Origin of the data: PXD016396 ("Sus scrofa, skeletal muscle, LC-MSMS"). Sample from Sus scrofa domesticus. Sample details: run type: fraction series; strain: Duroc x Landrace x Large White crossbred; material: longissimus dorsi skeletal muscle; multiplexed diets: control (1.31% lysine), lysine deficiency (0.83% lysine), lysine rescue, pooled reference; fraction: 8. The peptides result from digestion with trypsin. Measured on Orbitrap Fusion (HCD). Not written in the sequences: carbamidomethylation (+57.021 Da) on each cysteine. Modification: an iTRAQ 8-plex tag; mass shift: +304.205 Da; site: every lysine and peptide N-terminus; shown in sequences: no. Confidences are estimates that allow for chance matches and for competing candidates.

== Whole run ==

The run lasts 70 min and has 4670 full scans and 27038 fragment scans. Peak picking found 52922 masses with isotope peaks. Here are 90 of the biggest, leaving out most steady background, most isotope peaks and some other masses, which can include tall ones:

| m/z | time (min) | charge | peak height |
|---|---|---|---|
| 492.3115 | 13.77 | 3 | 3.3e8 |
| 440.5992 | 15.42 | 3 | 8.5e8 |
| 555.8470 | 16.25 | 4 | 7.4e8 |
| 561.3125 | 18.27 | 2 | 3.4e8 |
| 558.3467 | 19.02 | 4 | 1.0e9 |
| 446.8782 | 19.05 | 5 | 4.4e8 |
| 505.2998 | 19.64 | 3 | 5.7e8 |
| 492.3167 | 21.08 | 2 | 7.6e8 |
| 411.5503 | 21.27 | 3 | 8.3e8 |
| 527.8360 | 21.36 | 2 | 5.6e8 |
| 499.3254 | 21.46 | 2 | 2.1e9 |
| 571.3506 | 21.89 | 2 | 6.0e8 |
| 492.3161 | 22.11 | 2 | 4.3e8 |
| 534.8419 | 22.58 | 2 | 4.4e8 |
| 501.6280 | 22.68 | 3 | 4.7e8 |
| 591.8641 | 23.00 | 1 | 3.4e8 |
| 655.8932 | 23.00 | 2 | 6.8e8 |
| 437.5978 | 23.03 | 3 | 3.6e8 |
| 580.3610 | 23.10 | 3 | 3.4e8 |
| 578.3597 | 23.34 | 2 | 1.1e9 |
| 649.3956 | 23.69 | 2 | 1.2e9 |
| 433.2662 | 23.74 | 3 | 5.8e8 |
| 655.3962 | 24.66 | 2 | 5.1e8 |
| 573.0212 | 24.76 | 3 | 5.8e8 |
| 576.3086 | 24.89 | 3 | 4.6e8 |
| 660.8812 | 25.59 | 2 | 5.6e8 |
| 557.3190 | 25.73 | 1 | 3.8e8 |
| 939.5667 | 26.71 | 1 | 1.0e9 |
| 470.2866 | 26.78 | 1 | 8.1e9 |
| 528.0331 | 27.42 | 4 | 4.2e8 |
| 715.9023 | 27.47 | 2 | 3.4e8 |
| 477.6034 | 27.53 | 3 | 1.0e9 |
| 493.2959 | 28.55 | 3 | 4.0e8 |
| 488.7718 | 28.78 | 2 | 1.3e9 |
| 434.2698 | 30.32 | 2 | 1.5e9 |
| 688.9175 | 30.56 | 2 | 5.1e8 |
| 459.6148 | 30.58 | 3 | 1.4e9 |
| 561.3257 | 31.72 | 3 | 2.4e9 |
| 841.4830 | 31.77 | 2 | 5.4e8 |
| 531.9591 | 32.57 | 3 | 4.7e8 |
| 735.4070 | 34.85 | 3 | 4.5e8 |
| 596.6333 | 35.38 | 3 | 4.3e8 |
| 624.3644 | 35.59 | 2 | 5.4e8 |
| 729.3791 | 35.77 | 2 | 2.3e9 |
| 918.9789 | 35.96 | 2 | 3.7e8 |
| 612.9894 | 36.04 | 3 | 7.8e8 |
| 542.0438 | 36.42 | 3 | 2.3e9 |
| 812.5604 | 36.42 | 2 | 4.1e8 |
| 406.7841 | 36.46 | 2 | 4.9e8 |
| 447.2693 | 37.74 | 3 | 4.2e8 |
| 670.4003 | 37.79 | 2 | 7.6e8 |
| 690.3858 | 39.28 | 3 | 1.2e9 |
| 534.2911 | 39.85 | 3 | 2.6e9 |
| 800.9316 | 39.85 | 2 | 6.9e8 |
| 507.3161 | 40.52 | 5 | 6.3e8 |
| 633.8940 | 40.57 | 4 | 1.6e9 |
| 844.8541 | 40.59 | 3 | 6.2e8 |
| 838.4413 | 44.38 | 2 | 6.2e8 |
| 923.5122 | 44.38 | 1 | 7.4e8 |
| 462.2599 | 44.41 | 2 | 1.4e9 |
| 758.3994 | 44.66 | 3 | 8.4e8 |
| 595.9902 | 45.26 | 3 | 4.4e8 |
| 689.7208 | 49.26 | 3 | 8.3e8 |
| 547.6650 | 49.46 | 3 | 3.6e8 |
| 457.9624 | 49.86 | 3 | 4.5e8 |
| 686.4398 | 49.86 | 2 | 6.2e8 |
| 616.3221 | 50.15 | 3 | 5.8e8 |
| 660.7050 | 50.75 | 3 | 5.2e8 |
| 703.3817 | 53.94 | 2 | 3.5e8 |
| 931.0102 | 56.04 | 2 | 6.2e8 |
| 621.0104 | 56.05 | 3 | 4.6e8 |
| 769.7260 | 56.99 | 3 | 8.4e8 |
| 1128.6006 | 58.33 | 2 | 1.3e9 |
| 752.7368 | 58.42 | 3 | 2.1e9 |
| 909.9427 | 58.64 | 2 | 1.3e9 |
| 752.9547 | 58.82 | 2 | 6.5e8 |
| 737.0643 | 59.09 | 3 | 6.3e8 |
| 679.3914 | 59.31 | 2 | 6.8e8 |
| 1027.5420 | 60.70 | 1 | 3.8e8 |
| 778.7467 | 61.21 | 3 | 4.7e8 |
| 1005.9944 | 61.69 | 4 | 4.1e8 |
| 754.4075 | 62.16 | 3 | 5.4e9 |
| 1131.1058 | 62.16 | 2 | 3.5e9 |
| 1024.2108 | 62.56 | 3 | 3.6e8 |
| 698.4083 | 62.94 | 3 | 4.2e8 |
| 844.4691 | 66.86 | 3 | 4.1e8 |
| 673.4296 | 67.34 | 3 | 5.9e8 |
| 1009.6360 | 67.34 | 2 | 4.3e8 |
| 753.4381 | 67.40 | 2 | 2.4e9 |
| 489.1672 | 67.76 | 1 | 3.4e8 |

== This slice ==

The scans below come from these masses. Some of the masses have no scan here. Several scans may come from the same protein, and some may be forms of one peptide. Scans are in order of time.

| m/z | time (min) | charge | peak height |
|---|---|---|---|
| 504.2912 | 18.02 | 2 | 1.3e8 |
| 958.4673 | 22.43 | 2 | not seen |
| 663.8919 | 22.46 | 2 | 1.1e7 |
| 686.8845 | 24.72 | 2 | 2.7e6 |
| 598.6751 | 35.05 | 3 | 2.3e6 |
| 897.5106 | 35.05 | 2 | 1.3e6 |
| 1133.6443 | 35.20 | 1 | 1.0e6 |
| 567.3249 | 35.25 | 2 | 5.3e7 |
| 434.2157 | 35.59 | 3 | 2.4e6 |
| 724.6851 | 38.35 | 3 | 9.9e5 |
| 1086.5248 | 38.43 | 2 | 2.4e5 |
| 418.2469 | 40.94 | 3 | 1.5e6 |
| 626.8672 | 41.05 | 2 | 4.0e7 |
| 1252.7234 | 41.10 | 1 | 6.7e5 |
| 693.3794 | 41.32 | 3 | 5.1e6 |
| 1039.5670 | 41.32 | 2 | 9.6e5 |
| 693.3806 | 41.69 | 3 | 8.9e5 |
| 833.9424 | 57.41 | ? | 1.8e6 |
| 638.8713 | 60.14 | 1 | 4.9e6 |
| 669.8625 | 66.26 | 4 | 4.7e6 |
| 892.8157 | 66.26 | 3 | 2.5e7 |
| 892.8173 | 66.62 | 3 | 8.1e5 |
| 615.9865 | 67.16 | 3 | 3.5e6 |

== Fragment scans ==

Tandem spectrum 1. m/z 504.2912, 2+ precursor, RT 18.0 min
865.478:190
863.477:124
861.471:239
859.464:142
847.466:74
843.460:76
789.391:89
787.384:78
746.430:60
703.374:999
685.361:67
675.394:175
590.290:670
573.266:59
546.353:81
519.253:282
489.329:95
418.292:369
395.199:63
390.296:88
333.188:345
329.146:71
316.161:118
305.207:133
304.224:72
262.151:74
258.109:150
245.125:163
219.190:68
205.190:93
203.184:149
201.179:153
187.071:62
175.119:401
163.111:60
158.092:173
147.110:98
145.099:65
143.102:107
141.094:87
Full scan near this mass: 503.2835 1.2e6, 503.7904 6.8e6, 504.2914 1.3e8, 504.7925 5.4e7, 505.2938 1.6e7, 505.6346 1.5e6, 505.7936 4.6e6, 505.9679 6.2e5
Call: IAGEASR, 0.80
Protein: Histone H2B (H2BC9, A0A8D0R4J0), if the peptide is right
Fragment matches: 590.290 (y6), 175.119 (y1), 418.292 (b1), 333.188 (y3), 519.253 (y5), 675.394 (b4), 158.092 (y1-NH3), 245.125 (y2-NH3), 258.109 (AGE internal), 316.161 (y3-NH3), 489.329 (b2), 390.296 (a1), 546.353 (b3), 262.151 (y2), 329.146 (AGEA internal), 187.071 (GE internal), 746.430 (b5), 573.266 (y6-NH3)

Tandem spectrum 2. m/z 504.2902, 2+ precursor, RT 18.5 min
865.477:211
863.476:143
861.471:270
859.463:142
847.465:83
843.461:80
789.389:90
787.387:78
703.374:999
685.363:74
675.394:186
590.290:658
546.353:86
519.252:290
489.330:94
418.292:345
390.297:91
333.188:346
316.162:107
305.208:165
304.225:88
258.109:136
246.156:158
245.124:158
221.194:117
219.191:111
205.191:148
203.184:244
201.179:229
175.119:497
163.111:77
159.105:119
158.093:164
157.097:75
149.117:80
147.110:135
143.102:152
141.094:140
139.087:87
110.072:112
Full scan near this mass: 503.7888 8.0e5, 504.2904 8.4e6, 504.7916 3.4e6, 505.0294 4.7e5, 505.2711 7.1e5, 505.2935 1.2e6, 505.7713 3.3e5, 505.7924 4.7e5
Call: IAGEASR, 0.55
Protein: Histone H2B (H2BC9, A0A8D0R4J0), if the peptide is right
Fragment matches: 590.290 (y6), 175.119 (y1), 333.188 (y3), 418.292 (b1), 519.252 (y5), 675.394 (b4), 158.093 (y1-NH3), 245.124 (y2-NH3), 258.109 (AGE internal), 316.162 (y3-NH3), 489.330 (b2), 390.297 (a1), 546.353 (b3)

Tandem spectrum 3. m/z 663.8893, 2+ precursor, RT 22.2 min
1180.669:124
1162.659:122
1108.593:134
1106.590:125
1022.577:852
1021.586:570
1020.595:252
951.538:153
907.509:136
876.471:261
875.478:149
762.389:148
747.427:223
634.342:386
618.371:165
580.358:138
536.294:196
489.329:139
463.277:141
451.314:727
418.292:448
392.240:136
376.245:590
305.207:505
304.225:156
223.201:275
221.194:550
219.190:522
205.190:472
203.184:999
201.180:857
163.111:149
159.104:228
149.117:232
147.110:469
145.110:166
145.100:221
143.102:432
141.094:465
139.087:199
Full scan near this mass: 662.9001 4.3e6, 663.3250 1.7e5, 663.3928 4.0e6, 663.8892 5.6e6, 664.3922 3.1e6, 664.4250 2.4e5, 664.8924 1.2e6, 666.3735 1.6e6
Call: ASGNLEK, 0.98
Protein: Aspartate aminotransferase, cytoplasmic (GOT1, P00503)
Fragment matches: 451.314 (y1), 376.245 (b1), 634.342 (b4), 876.471 (b6), 747.427 (b5), 951.538 (y6), 463.277 (b2), 580.358 (y2)

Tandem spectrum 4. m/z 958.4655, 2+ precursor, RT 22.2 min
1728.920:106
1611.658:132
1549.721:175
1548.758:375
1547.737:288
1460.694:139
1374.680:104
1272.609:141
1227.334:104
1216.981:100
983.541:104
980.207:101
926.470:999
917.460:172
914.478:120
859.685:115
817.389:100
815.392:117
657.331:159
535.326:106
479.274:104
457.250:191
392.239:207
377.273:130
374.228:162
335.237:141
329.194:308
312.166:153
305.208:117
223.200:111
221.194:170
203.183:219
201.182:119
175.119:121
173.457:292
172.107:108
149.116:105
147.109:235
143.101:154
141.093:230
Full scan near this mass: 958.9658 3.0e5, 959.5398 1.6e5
Call: SSTTSSM[+15.9949]VASAEQPGR, 0.99
Protein: Protein phosphatase 1, regulatory (Inhibitor) subunit 2 (PPP1R2, A0A0B8RZ91)
Fragment matches: 926.470 (prec-CH4SO 2+), 329.194 (y3), 392.239 (b1), 457.250 (y4), 657.331 (y6), 312.166 (y3-NH3), 1272.609 (y13-CH4SO), 1460.694 (y15-CH4SO), 175.119 (y1), 914.478 (y9), 815.392 (y8), 479.274 (b2)

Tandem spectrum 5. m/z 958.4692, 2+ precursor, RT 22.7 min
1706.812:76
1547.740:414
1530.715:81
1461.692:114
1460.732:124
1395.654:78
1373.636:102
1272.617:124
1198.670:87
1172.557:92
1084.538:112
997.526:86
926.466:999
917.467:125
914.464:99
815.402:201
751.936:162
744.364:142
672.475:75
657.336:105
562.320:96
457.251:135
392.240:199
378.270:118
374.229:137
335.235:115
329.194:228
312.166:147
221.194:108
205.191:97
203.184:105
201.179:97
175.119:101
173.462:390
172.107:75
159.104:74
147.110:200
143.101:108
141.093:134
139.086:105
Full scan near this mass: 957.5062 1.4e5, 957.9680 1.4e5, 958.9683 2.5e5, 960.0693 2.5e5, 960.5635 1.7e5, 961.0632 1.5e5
The same precursor as scan 4 and at about the same time. Shared peaks include scan 4's b1, y1, y3, y4, y6, y8 and y9.
Call: SSTTSSM[+15.9949]VASAEQPGR, 0.99
Protein: Protein phosphatase 1, regulatory (Inhibitor) subunit 2 (PPP1R2, A0A0B8RZ91)
Fragment matches: 926.466 (prec-CH4SO 2+), 329.194 (y3), 815.402 (y8), 392.240 (b1), 312.166 (y3-NH3), 744.364 (y7), 457.251 (y4), 1272.617 (y13-CH4SO), 1084.538 (y11-CH4SO), 657.336 (y6), 175.119 (y1), 914.464 (y9), 562.320 (b3-H2O)

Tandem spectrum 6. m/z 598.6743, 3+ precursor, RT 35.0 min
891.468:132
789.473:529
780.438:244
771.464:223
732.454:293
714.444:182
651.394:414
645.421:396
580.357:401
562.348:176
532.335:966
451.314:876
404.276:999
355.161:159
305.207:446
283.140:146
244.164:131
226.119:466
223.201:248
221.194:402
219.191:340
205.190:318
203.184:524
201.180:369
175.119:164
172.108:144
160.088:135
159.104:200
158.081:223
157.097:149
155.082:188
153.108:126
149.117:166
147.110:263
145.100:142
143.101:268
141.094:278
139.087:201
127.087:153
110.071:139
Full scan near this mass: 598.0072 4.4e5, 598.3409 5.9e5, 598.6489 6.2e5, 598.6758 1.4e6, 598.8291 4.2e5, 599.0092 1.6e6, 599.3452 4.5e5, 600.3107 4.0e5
Call: VQLSGPQEAEK, 0.99
Protein: COP9 signalosome complex subunit 3 (A0A8D0PFS7)
Fragment matches: 404.276 (b1), 532.335 (b2), 451.314 (y1), 789.473 (b5), 226.119 (PQ internal), 651.394 (y3), 580.357 (y2), 645.421 (b3), 732.454 (b4), 780.438 (y4), 771.464 (b5-H2O), 155.082 (GP internal), 714.444 (b4-H2O), 562.348 (y2-H2O), 355.161 (PQE internal), 127.087 (GP-CO internal), 283.140 (GPQ internal), 891.468 (y5-NH3)

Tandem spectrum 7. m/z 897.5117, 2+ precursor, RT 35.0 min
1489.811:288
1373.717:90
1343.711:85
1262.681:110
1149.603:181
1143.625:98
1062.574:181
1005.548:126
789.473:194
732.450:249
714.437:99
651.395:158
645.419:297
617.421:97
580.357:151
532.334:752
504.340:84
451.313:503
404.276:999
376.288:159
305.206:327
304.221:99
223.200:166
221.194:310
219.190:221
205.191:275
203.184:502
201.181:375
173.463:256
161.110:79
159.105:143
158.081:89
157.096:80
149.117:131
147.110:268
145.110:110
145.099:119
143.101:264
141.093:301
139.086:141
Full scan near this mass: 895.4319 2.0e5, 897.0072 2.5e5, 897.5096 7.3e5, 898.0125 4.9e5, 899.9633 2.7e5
Same neutral mass as scan 6, in a different charge state and at about the same time. Shared peaks include that scan's b1, b2, b3, b4, b5, y1, y2 and y3.
Call: VQLSGPQEAEK, 0.99
Protein: COP9 signalosome complex subunit 3 (A0A8D0PFS7)
Fragment matches: 404.276 (b1), 532.334 (b2), 451.313 (y1), 645.419 (b3), 732.450 (b4), 789.473 (b5), 1149.603 (y8), 1062.574 (y7), 376.288 (a1), 651.395 (y3), 580.357 (y2), 1005.548 (y6), 1262.681 (y9), 714.437 (b4-H2O), 1143.625 (b8), 617.421 (a3), 1373.717 (y10-NH3), 1343.711 (b10), 504.340 (a2)

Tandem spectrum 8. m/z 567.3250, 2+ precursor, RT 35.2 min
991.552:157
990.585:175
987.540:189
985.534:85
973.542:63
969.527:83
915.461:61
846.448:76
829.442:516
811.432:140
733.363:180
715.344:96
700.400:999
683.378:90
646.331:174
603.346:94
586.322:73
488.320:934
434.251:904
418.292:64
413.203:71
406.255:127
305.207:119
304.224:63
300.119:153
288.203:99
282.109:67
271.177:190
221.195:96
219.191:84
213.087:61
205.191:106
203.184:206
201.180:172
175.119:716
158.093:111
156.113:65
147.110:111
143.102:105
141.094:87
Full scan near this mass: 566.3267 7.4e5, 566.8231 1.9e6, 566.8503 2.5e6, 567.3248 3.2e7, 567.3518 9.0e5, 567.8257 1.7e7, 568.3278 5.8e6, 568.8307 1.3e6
Call: EPDSILR, 0.99
Protein: Aspartate aminotransferase, cytoplasmic (GOT1, P00503)
Fragment matches: 700.400 (y6), 488.320 (y4), 434.251 (b1), 175.119 (y1), 271.177 (y2-NH3), 733.363 (b4), 646.331 (b3), 300.119 (PDS internal), 158.093 (y1-NH3), 288.203 (y2), 603.346 (y5), 683.378 (y6-NH3), 846.448 (b5), 586.322 (y5-NH3), 413.203 (PDSI internal), 282.109 (PDS-H2O internal), 213.087 (PD internal)

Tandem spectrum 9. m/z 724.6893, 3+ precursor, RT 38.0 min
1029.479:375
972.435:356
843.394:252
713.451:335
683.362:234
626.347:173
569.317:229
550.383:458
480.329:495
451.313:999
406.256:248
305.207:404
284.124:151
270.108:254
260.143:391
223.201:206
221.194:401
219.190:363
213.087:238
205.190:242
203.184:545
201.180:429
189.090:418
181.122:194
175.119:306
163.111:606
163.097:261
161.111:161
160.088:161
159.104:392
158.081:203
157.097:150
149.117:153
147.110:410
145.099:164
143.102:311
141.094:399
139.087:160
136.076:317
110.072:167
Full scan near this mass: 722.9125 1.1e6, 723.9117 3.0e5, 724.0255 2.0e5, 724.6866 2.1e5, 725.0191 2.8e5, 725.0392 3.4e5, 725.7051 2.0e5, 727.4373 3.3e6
Call: TYGGCEGPDAM[+15.9949]YVK, 0.99
Protein: Elongin-C (A0A8D0TNC6)
Fragment matches: 451.313 (y1), 550.383 (y2), 1029.479 (b7), 972.435 (b6), 713.451 (y3), 136.076 (imm. Y), 270.108 (GPD internal), 843.394 (b5), 406.256 (b1), 683.362 (b4), 569.317 (b2), 626.347 (b3), 284.124 (EGP internal)

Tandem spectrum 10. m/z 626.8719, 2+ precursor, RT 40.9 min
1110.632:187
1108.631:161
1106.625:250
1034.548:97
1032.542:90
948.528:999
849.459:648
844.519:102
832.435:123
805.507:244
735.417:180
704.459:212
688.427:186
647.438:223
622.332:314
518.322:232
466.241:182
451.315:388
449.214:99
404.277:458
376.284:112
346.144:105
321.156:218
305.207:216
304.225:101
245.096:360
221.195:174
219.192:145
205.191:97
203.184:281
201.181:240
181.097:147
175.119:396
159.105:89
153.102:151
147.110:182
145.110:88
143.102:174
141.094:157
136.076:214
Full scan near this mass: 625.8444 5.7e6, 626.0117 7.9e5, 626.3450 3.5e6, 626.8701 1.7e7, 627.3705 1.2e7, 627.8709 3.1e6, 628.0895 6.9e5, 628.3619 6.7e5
Call: VNLGVGAYR, 0.99
Protein: Aspartate aminotransferase, cytoplasmic (GOT1, P00503)
Fragment matches: 849.459 (y8), 404.277 (b1), 175.119 (y1), 622.332 (y6), 518.322 (b2), 321.156 (y2-NH3), 136.076 (imm. Y), 688.427 (b4), 466.241 (y4), 735.417 (y7), 832.435 (y8-NH3), 376.284 (a1), 844.519 (b6), 449.214 (y4-NH3)

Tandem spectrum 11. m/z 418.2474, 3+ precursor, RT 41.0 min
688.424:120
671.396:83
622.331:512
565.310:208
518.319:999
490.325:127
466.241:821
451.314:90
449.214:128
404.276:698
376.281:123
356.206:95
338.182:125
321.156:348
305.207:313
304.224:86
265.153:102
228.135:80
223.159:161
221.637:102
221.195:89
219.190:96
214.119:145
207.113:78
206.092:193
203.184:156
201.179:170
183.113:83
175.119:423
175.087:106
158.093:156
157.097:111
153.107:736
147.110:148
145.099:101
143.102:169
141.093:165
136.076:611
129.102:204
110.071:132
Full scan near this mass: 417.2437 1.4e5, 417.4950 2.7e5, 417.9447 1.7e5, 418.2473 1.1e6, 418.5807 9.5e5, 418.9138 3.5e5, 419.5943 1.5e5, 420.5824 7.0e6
The same neutral mass as scan 10, at another charge and at about the same time. Recurring here: that scan's b2, b4, y1, y4 and y6.
Call: VNLGVGAYR, 0.99
Protein: Aspartate aminotransferase, cytoplasmic (GOT1, P00503)
Fragment matches: 518.319 (b2), 466.241 (y4), 136.076 (imm. Y), 622.331 (y6), 175.119 (y1), 321.156 (y2-NH3), 565.310 (y5), 129.102 (GV-CO internal), 158.093 (y1-NH3), 214.119 (GVG internal), 449.214 (y4-NH3), 490.325 (a2), 338.182 (y2), 688.424 (b4), 157.097 (GV internal), 228.135 (NL internal)

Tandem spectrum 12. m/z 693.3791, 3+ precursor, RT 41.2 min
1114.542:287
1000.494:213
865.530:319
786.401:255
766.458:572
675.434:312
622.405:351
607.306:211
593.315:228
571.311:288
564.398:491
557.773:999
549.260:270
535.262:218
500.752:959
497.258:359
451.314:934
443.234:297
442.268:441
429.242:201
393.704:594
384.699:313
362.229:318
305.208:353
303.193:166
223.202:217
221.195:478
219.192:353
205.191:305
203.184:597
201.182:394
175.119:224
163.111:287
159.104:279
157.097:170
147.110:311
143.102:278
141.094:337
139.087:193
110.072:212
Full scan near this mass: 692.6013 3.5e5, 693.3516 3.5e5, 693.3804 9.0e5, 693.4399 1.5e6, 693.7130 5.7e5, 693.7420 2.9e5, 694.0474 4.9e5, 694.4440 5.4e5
Call: HESQVDNVVSDLK, 0.99
Protein: Receptor expression-enhancing protein (REEP5, A0A8D1IBS3)
Fragment matches: 557.773 (b7 2+), 500.752 (b6 2+), 451.314 (y1), 393.704 (b4 2+), 766.458 (y4), 564.398 (y2), 442.268 (b1), 865.530 (y5), 384.699 (b4-H2O 2+), 443.234 (b5 2+), 571.311 (b2), 1114.542 (b7), 549.260 (b7-NH3 2+), 786.401 (b4), 1000.494 (b6), 110.072 (imm. H), 607.306 (b8 2+)

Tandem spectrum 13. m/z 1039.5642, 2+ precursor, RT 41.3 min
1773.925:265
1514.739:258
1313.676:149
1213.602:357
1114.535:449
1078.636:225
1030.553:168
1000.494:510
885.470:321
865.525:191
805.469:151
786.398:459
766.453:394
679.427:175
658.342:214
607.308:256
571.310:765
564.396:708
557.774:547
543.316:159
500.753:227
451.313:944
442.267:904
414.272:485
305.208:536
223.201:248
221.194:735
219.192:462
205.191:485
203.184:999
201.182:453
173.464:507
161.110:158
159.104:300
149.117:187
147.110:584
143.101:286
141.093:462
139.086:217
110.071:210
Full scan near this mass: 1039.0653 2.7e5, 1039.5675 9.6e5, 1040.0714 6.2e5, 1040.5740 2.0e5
The same neutral mass as scan 12, in a different charge state and at about the same time. Shared peaks include that scan's b6 2+, b7, b7 2+, b8 2+, y1, y2, y4 and y5.
Call: HESQVDNVVSDLK, 0.99
Protein: Receptor expression-enhancing protein (REEP5, A0A8D1IBS3)
Fragment matches: 451.313 (y1), 442.267 (b1), 571.310 (b2), 564.396 (y2), 557.774 (b7 2+), 305.208 (whole tag), 1000.494 (b6), 414.272 (a1), 786.398 (b4), 1114.535 (b7), 766.453 (y4), 1213.602 (b8), 885.470 (b5), 1514.739 (b11), 607.308 (b8 2+), 500.753 (b6 2+), 1078.636 (y7), 658.342 (b3), 110.071 (imm. H), 865.525 (y5), 679.427 (y3), 1030.553 (prec-H2O 2+), 543.316 (a2)

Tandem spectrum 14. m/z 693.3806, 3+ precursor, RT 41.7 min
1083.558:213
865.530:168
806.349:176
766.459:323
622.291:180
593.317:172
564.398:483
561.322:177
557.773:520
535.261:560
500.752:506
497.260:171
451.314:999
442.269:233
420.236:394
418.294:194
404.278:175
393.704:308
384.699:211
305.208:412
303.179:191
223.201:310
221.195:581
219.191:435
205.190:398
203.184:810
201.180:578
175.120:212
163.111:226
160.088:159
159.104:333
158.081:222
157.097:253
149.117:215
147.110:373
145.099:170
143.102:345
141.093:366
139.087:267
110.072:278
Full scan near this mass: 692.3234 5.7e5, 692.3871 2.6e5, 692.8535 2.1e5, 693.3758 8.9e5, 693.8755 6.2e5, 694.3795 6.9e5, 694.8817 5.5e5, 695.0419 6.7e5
Same precursor as scan 12 and at about the same time. Recurring here: that scan's b1, b4 2+, b6 2+, b7 2+, y1, y2, y4 and y5.
Call: HESQVDNVVSDLK, 0.99
Protein: Receptor expression-enhancing protein (REEP5, A0A8D1IBS3)
Fragment matches: 451.314 (y1), 557.773 (b7 2+), 500.752 (b6 2+), 564.398 (y2), 766.459 (y4), 393.704 (b4 2+), 110.072 (imm. H), 442.269 (b1), 384.699 (b4-H2O 2+), 865.530 (y5)

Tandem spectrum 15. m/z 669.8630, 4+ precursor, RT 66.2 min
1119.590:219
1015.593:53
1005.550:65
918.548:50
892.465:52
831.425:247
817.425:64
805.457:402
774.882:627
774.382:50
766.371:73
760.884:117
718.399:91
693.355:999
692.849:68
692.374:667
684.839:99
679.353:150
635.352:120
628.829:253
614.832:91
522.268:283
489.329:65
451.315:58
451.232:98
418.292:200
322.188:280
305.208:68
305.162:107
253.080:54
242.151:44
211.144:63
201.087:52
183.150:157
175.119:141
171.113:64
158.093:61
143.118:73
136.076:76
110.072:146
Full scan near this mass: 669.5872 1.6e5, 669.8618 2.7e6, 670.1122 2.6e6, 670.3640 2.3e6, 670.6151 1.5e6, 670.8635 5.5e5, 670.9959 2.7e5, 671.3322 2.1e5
Call: IANDSSLNHEYLPILGLAEFR, 0.99
Protein: Aspartate aminotransferase, cytoplasmic (GOT1, P00503)
Fragment matches: 693.355 (b10 2+), 692.374 (y6), 774.882 (b11 2+), 805.457 (y7), 522.268 (y4), 322.188 (y2), 628.829 (b9 2+), 831.425 (b12 2+), 1119.590 (b8), 418.292 (b1), 183.150 (LP-CO internal), 110.072 (imm. H), 175.119 (y1), 635.352 (y5), 305.162 (y2-NH3), 684.839 (b10-NH3 2+), 451.232 (y3), 718.399 (b4), 136.076 (imm. Y), 143.118 (LG-CO internal), 766.371 (b11-NH3 2+), 489.329 (b2), 1005.550 (b7), 171.113 (LG internal), 211.144 (LP internal), 158.093 (y1-NH3), 1015.593 (y9), 201.087 (AE internal), 892.465 (b6), 918.548 (y8), 242.151 (GLA internal)

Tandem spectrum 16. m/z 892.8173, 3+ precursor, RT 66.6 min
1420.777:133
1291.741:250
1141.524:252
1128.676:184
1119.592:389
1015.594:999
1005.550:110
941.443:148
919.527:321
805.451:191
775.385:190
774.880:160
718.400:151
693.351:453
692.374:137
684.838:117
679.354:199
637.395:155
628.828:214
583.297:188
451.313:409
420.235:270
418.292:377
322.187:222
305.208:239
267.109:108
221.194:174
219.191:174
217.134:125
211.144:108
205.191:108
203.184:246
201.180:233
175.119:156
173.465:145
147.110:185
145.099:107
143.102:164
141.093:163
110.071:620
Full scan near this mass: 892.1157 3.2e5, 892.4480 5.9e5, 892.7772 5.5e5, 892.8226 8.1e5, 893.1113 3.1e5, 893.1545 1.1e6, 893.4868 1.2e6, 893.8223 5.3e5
The same neutral mass as scan 15, in a different charge state and at about the same time. Shared peaks include that scan's b8, b9 2+, b10 2+, b11 2+, y1, y2, y6 and y9.
Call: IANDSSLNHEYLPILGLAEFR, 0.99
Protein: Aspartate aminotransferase, cytoplasmic (GOT1, P00503)
Fragment matches: 1015.594 (y9), 110.071 (imm. H), 693.351 (b10 2+), 1119.592 (b8), 418.292 (b1), 1291.741 (y11), 322.187 (y2), 628.828 (b9 2+), 775.385 (b11 2+ 13C), 1128.676 (y10), 774.880 (b11 2+), 175.119 (y1), 718.400 (b4), 692.374 (y6), 1420.777 (y12), 684.838 (b10-NH3 2+), 1005.550 (b7), 267.109 (HE internal), 211.144 (LP internal)

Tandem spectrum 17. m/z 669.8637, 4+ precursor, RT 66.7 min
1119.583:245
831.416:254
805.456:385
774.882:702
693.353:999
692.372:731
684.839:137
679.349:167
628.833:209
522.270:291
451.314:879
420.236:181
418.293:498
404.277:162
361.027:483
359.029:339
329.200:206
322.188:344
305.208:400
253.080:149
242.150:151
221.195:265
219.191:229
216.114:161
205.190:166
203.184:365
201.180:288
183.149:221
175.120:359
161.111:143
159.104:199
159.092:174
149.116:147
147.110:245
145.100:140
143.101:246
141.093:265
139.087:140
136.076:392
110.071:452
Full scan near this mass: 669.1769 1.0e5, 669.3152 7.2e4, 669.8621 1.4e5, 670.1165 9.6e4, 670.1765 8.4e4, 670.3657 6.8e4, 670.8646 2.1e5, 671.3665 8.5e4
Same precursor as scan 15. Recurring here: that scan's b10 2+, b11 2+, b12 2+, y1, y2, y4, y6 and y7.
Call: IANDSSLNHEYLPILGLAEFR, 0.99
Protein: Aspartate aminotransferase, cytoplasmic (GOT1, P00503)
Fragment matches: 693.353 (b10 2+), 692.372 (y6), 774.882 (b11 2+), 418.293 (b1), 110.071 (imm. H), 136.076 (imm. Y), 805.456 (y7), 175.120 (y1), 322.188 (y2), 522.270 (y4), 831.416 (b12 2+), 1119.583 (b8), 628.833 (b9 2+), 242.150 (GLA internal), 684.839 (b10-NH3 2+)

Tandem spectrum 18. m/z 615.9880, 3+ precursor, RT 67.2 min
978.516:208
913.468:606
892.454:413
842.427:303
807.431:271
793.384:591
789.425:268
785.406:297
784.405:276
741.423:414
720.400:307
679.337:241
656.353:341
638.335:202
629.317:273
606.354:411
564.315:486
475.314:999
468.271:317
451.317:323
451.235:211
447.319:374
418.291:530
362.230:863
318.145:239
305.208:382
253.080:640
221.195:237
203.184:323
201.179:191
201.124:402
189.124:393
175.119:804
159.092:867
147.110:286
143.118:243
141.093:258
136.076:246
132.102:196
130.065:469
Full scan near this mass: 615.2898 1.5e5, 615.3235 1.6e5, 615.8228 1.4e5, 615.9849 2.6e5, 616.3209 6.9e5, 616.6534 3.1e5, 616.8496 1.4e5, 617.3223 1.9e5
Call: GIMNSFVNDIFER, 0.99
Protein: Histone H2B (H2BC9, A0A8D0R4J0)
Fragment matches: 475.314 (b2), 362.230 (b1), 175.119 (y1), 793.384 (y6), 564.315 (y4), 892.454 (y7), 606.354 (b3), 447.319 (a2), 720.400 (b4), 807.431 (b5), 789.425 (b5-H2O), 679.337 (y5), 451.235 (y3)

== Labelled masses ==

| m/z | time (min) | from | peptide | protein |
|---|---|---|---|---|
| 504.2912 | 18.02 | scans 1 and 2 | IAGEASR (uncertain) | H2BC9, if the peptide is right |
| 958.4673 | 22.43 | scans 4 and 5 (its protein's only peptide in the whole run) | SSTTSSM[+15.9949]VASAEQPGR | PPP1R2 (rests on one peptide) |
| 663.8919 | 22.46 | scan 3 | ASGNLEK | GOT1 |
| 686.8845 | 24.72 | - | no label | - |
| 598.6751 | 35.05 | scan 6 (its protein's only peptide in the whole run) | VQLSGPQEAEK | COP9 signalosome complex subunit 3 (A0A8D0PFS7) (rests on one peptide) |
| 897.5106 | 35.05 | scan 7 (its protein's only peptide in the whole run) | VQLSGPQEAEK | COP9 signalosome complex subunit 3 (A0A8D0PFS7) (rests on one peptide) |
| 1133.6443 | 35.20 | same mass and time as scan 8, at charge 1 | EPDSILR | GOT1 |
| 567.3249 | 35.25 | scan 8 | EPDSILR | GOT1 |
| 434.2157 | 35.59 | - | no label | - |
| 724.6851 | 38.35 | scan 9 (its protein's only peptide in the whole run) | TYGGCEGPDAM[+15.9949]YVK | Elongin-C (A0A8D0TNC6) (rests on one peptide) |
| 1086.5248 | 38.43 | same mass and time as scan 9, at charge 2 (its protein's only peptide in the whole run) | TYGGCEGPDAM[+15.9949]YVK | Elongin-C (A0A8D0TNC6) (rests on one peptide) |
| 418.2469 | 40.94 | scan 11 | VNLGVGAYR | GOT1 |
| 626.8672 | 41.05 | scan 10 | VNLGVGAYR | GOT1 |
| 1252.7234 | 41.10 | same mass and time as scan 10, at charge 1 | VNLGVGAYR | GOT1 |
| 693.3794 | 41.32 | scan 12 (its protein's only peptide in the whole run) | HESQVDNVVSDLK | REEP5 (rests on one peptide) |
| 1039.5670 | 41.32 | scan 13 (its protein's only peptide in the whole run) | HESQVDNVVSDLK | REEP5 (rests on one peptide) |
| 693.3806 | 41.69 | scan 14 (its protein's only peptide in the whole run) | HESQVDNVVSDLK | REEP5 (rests on one peptide) |
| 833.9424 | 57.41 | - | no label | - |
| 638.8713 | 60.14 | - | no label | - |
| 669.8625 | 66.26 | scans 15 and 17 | IANDSSLNHEYLPILGLAEFR | GOT1 |
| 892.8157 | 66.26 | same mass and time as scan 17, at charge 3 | IANDSSLNHEYLPILGLAEFR | GOT1 |
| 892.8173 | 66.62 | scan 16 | IANDSSLNHEYLPILGLAEFR | GOT1 |
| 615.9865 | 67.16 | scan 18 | GIMNSFVNDIFER | H2BC9 |

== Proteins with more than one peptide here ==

- Scans 3, 8, 10, 11, 15, 16 and 17: 4 peptides of Aspartate aminotransferase, cytoplasmic (GOT1, P00503). These scans cover residues 34-42, 61-81, 230-236 and 277-283 of its 413 residues.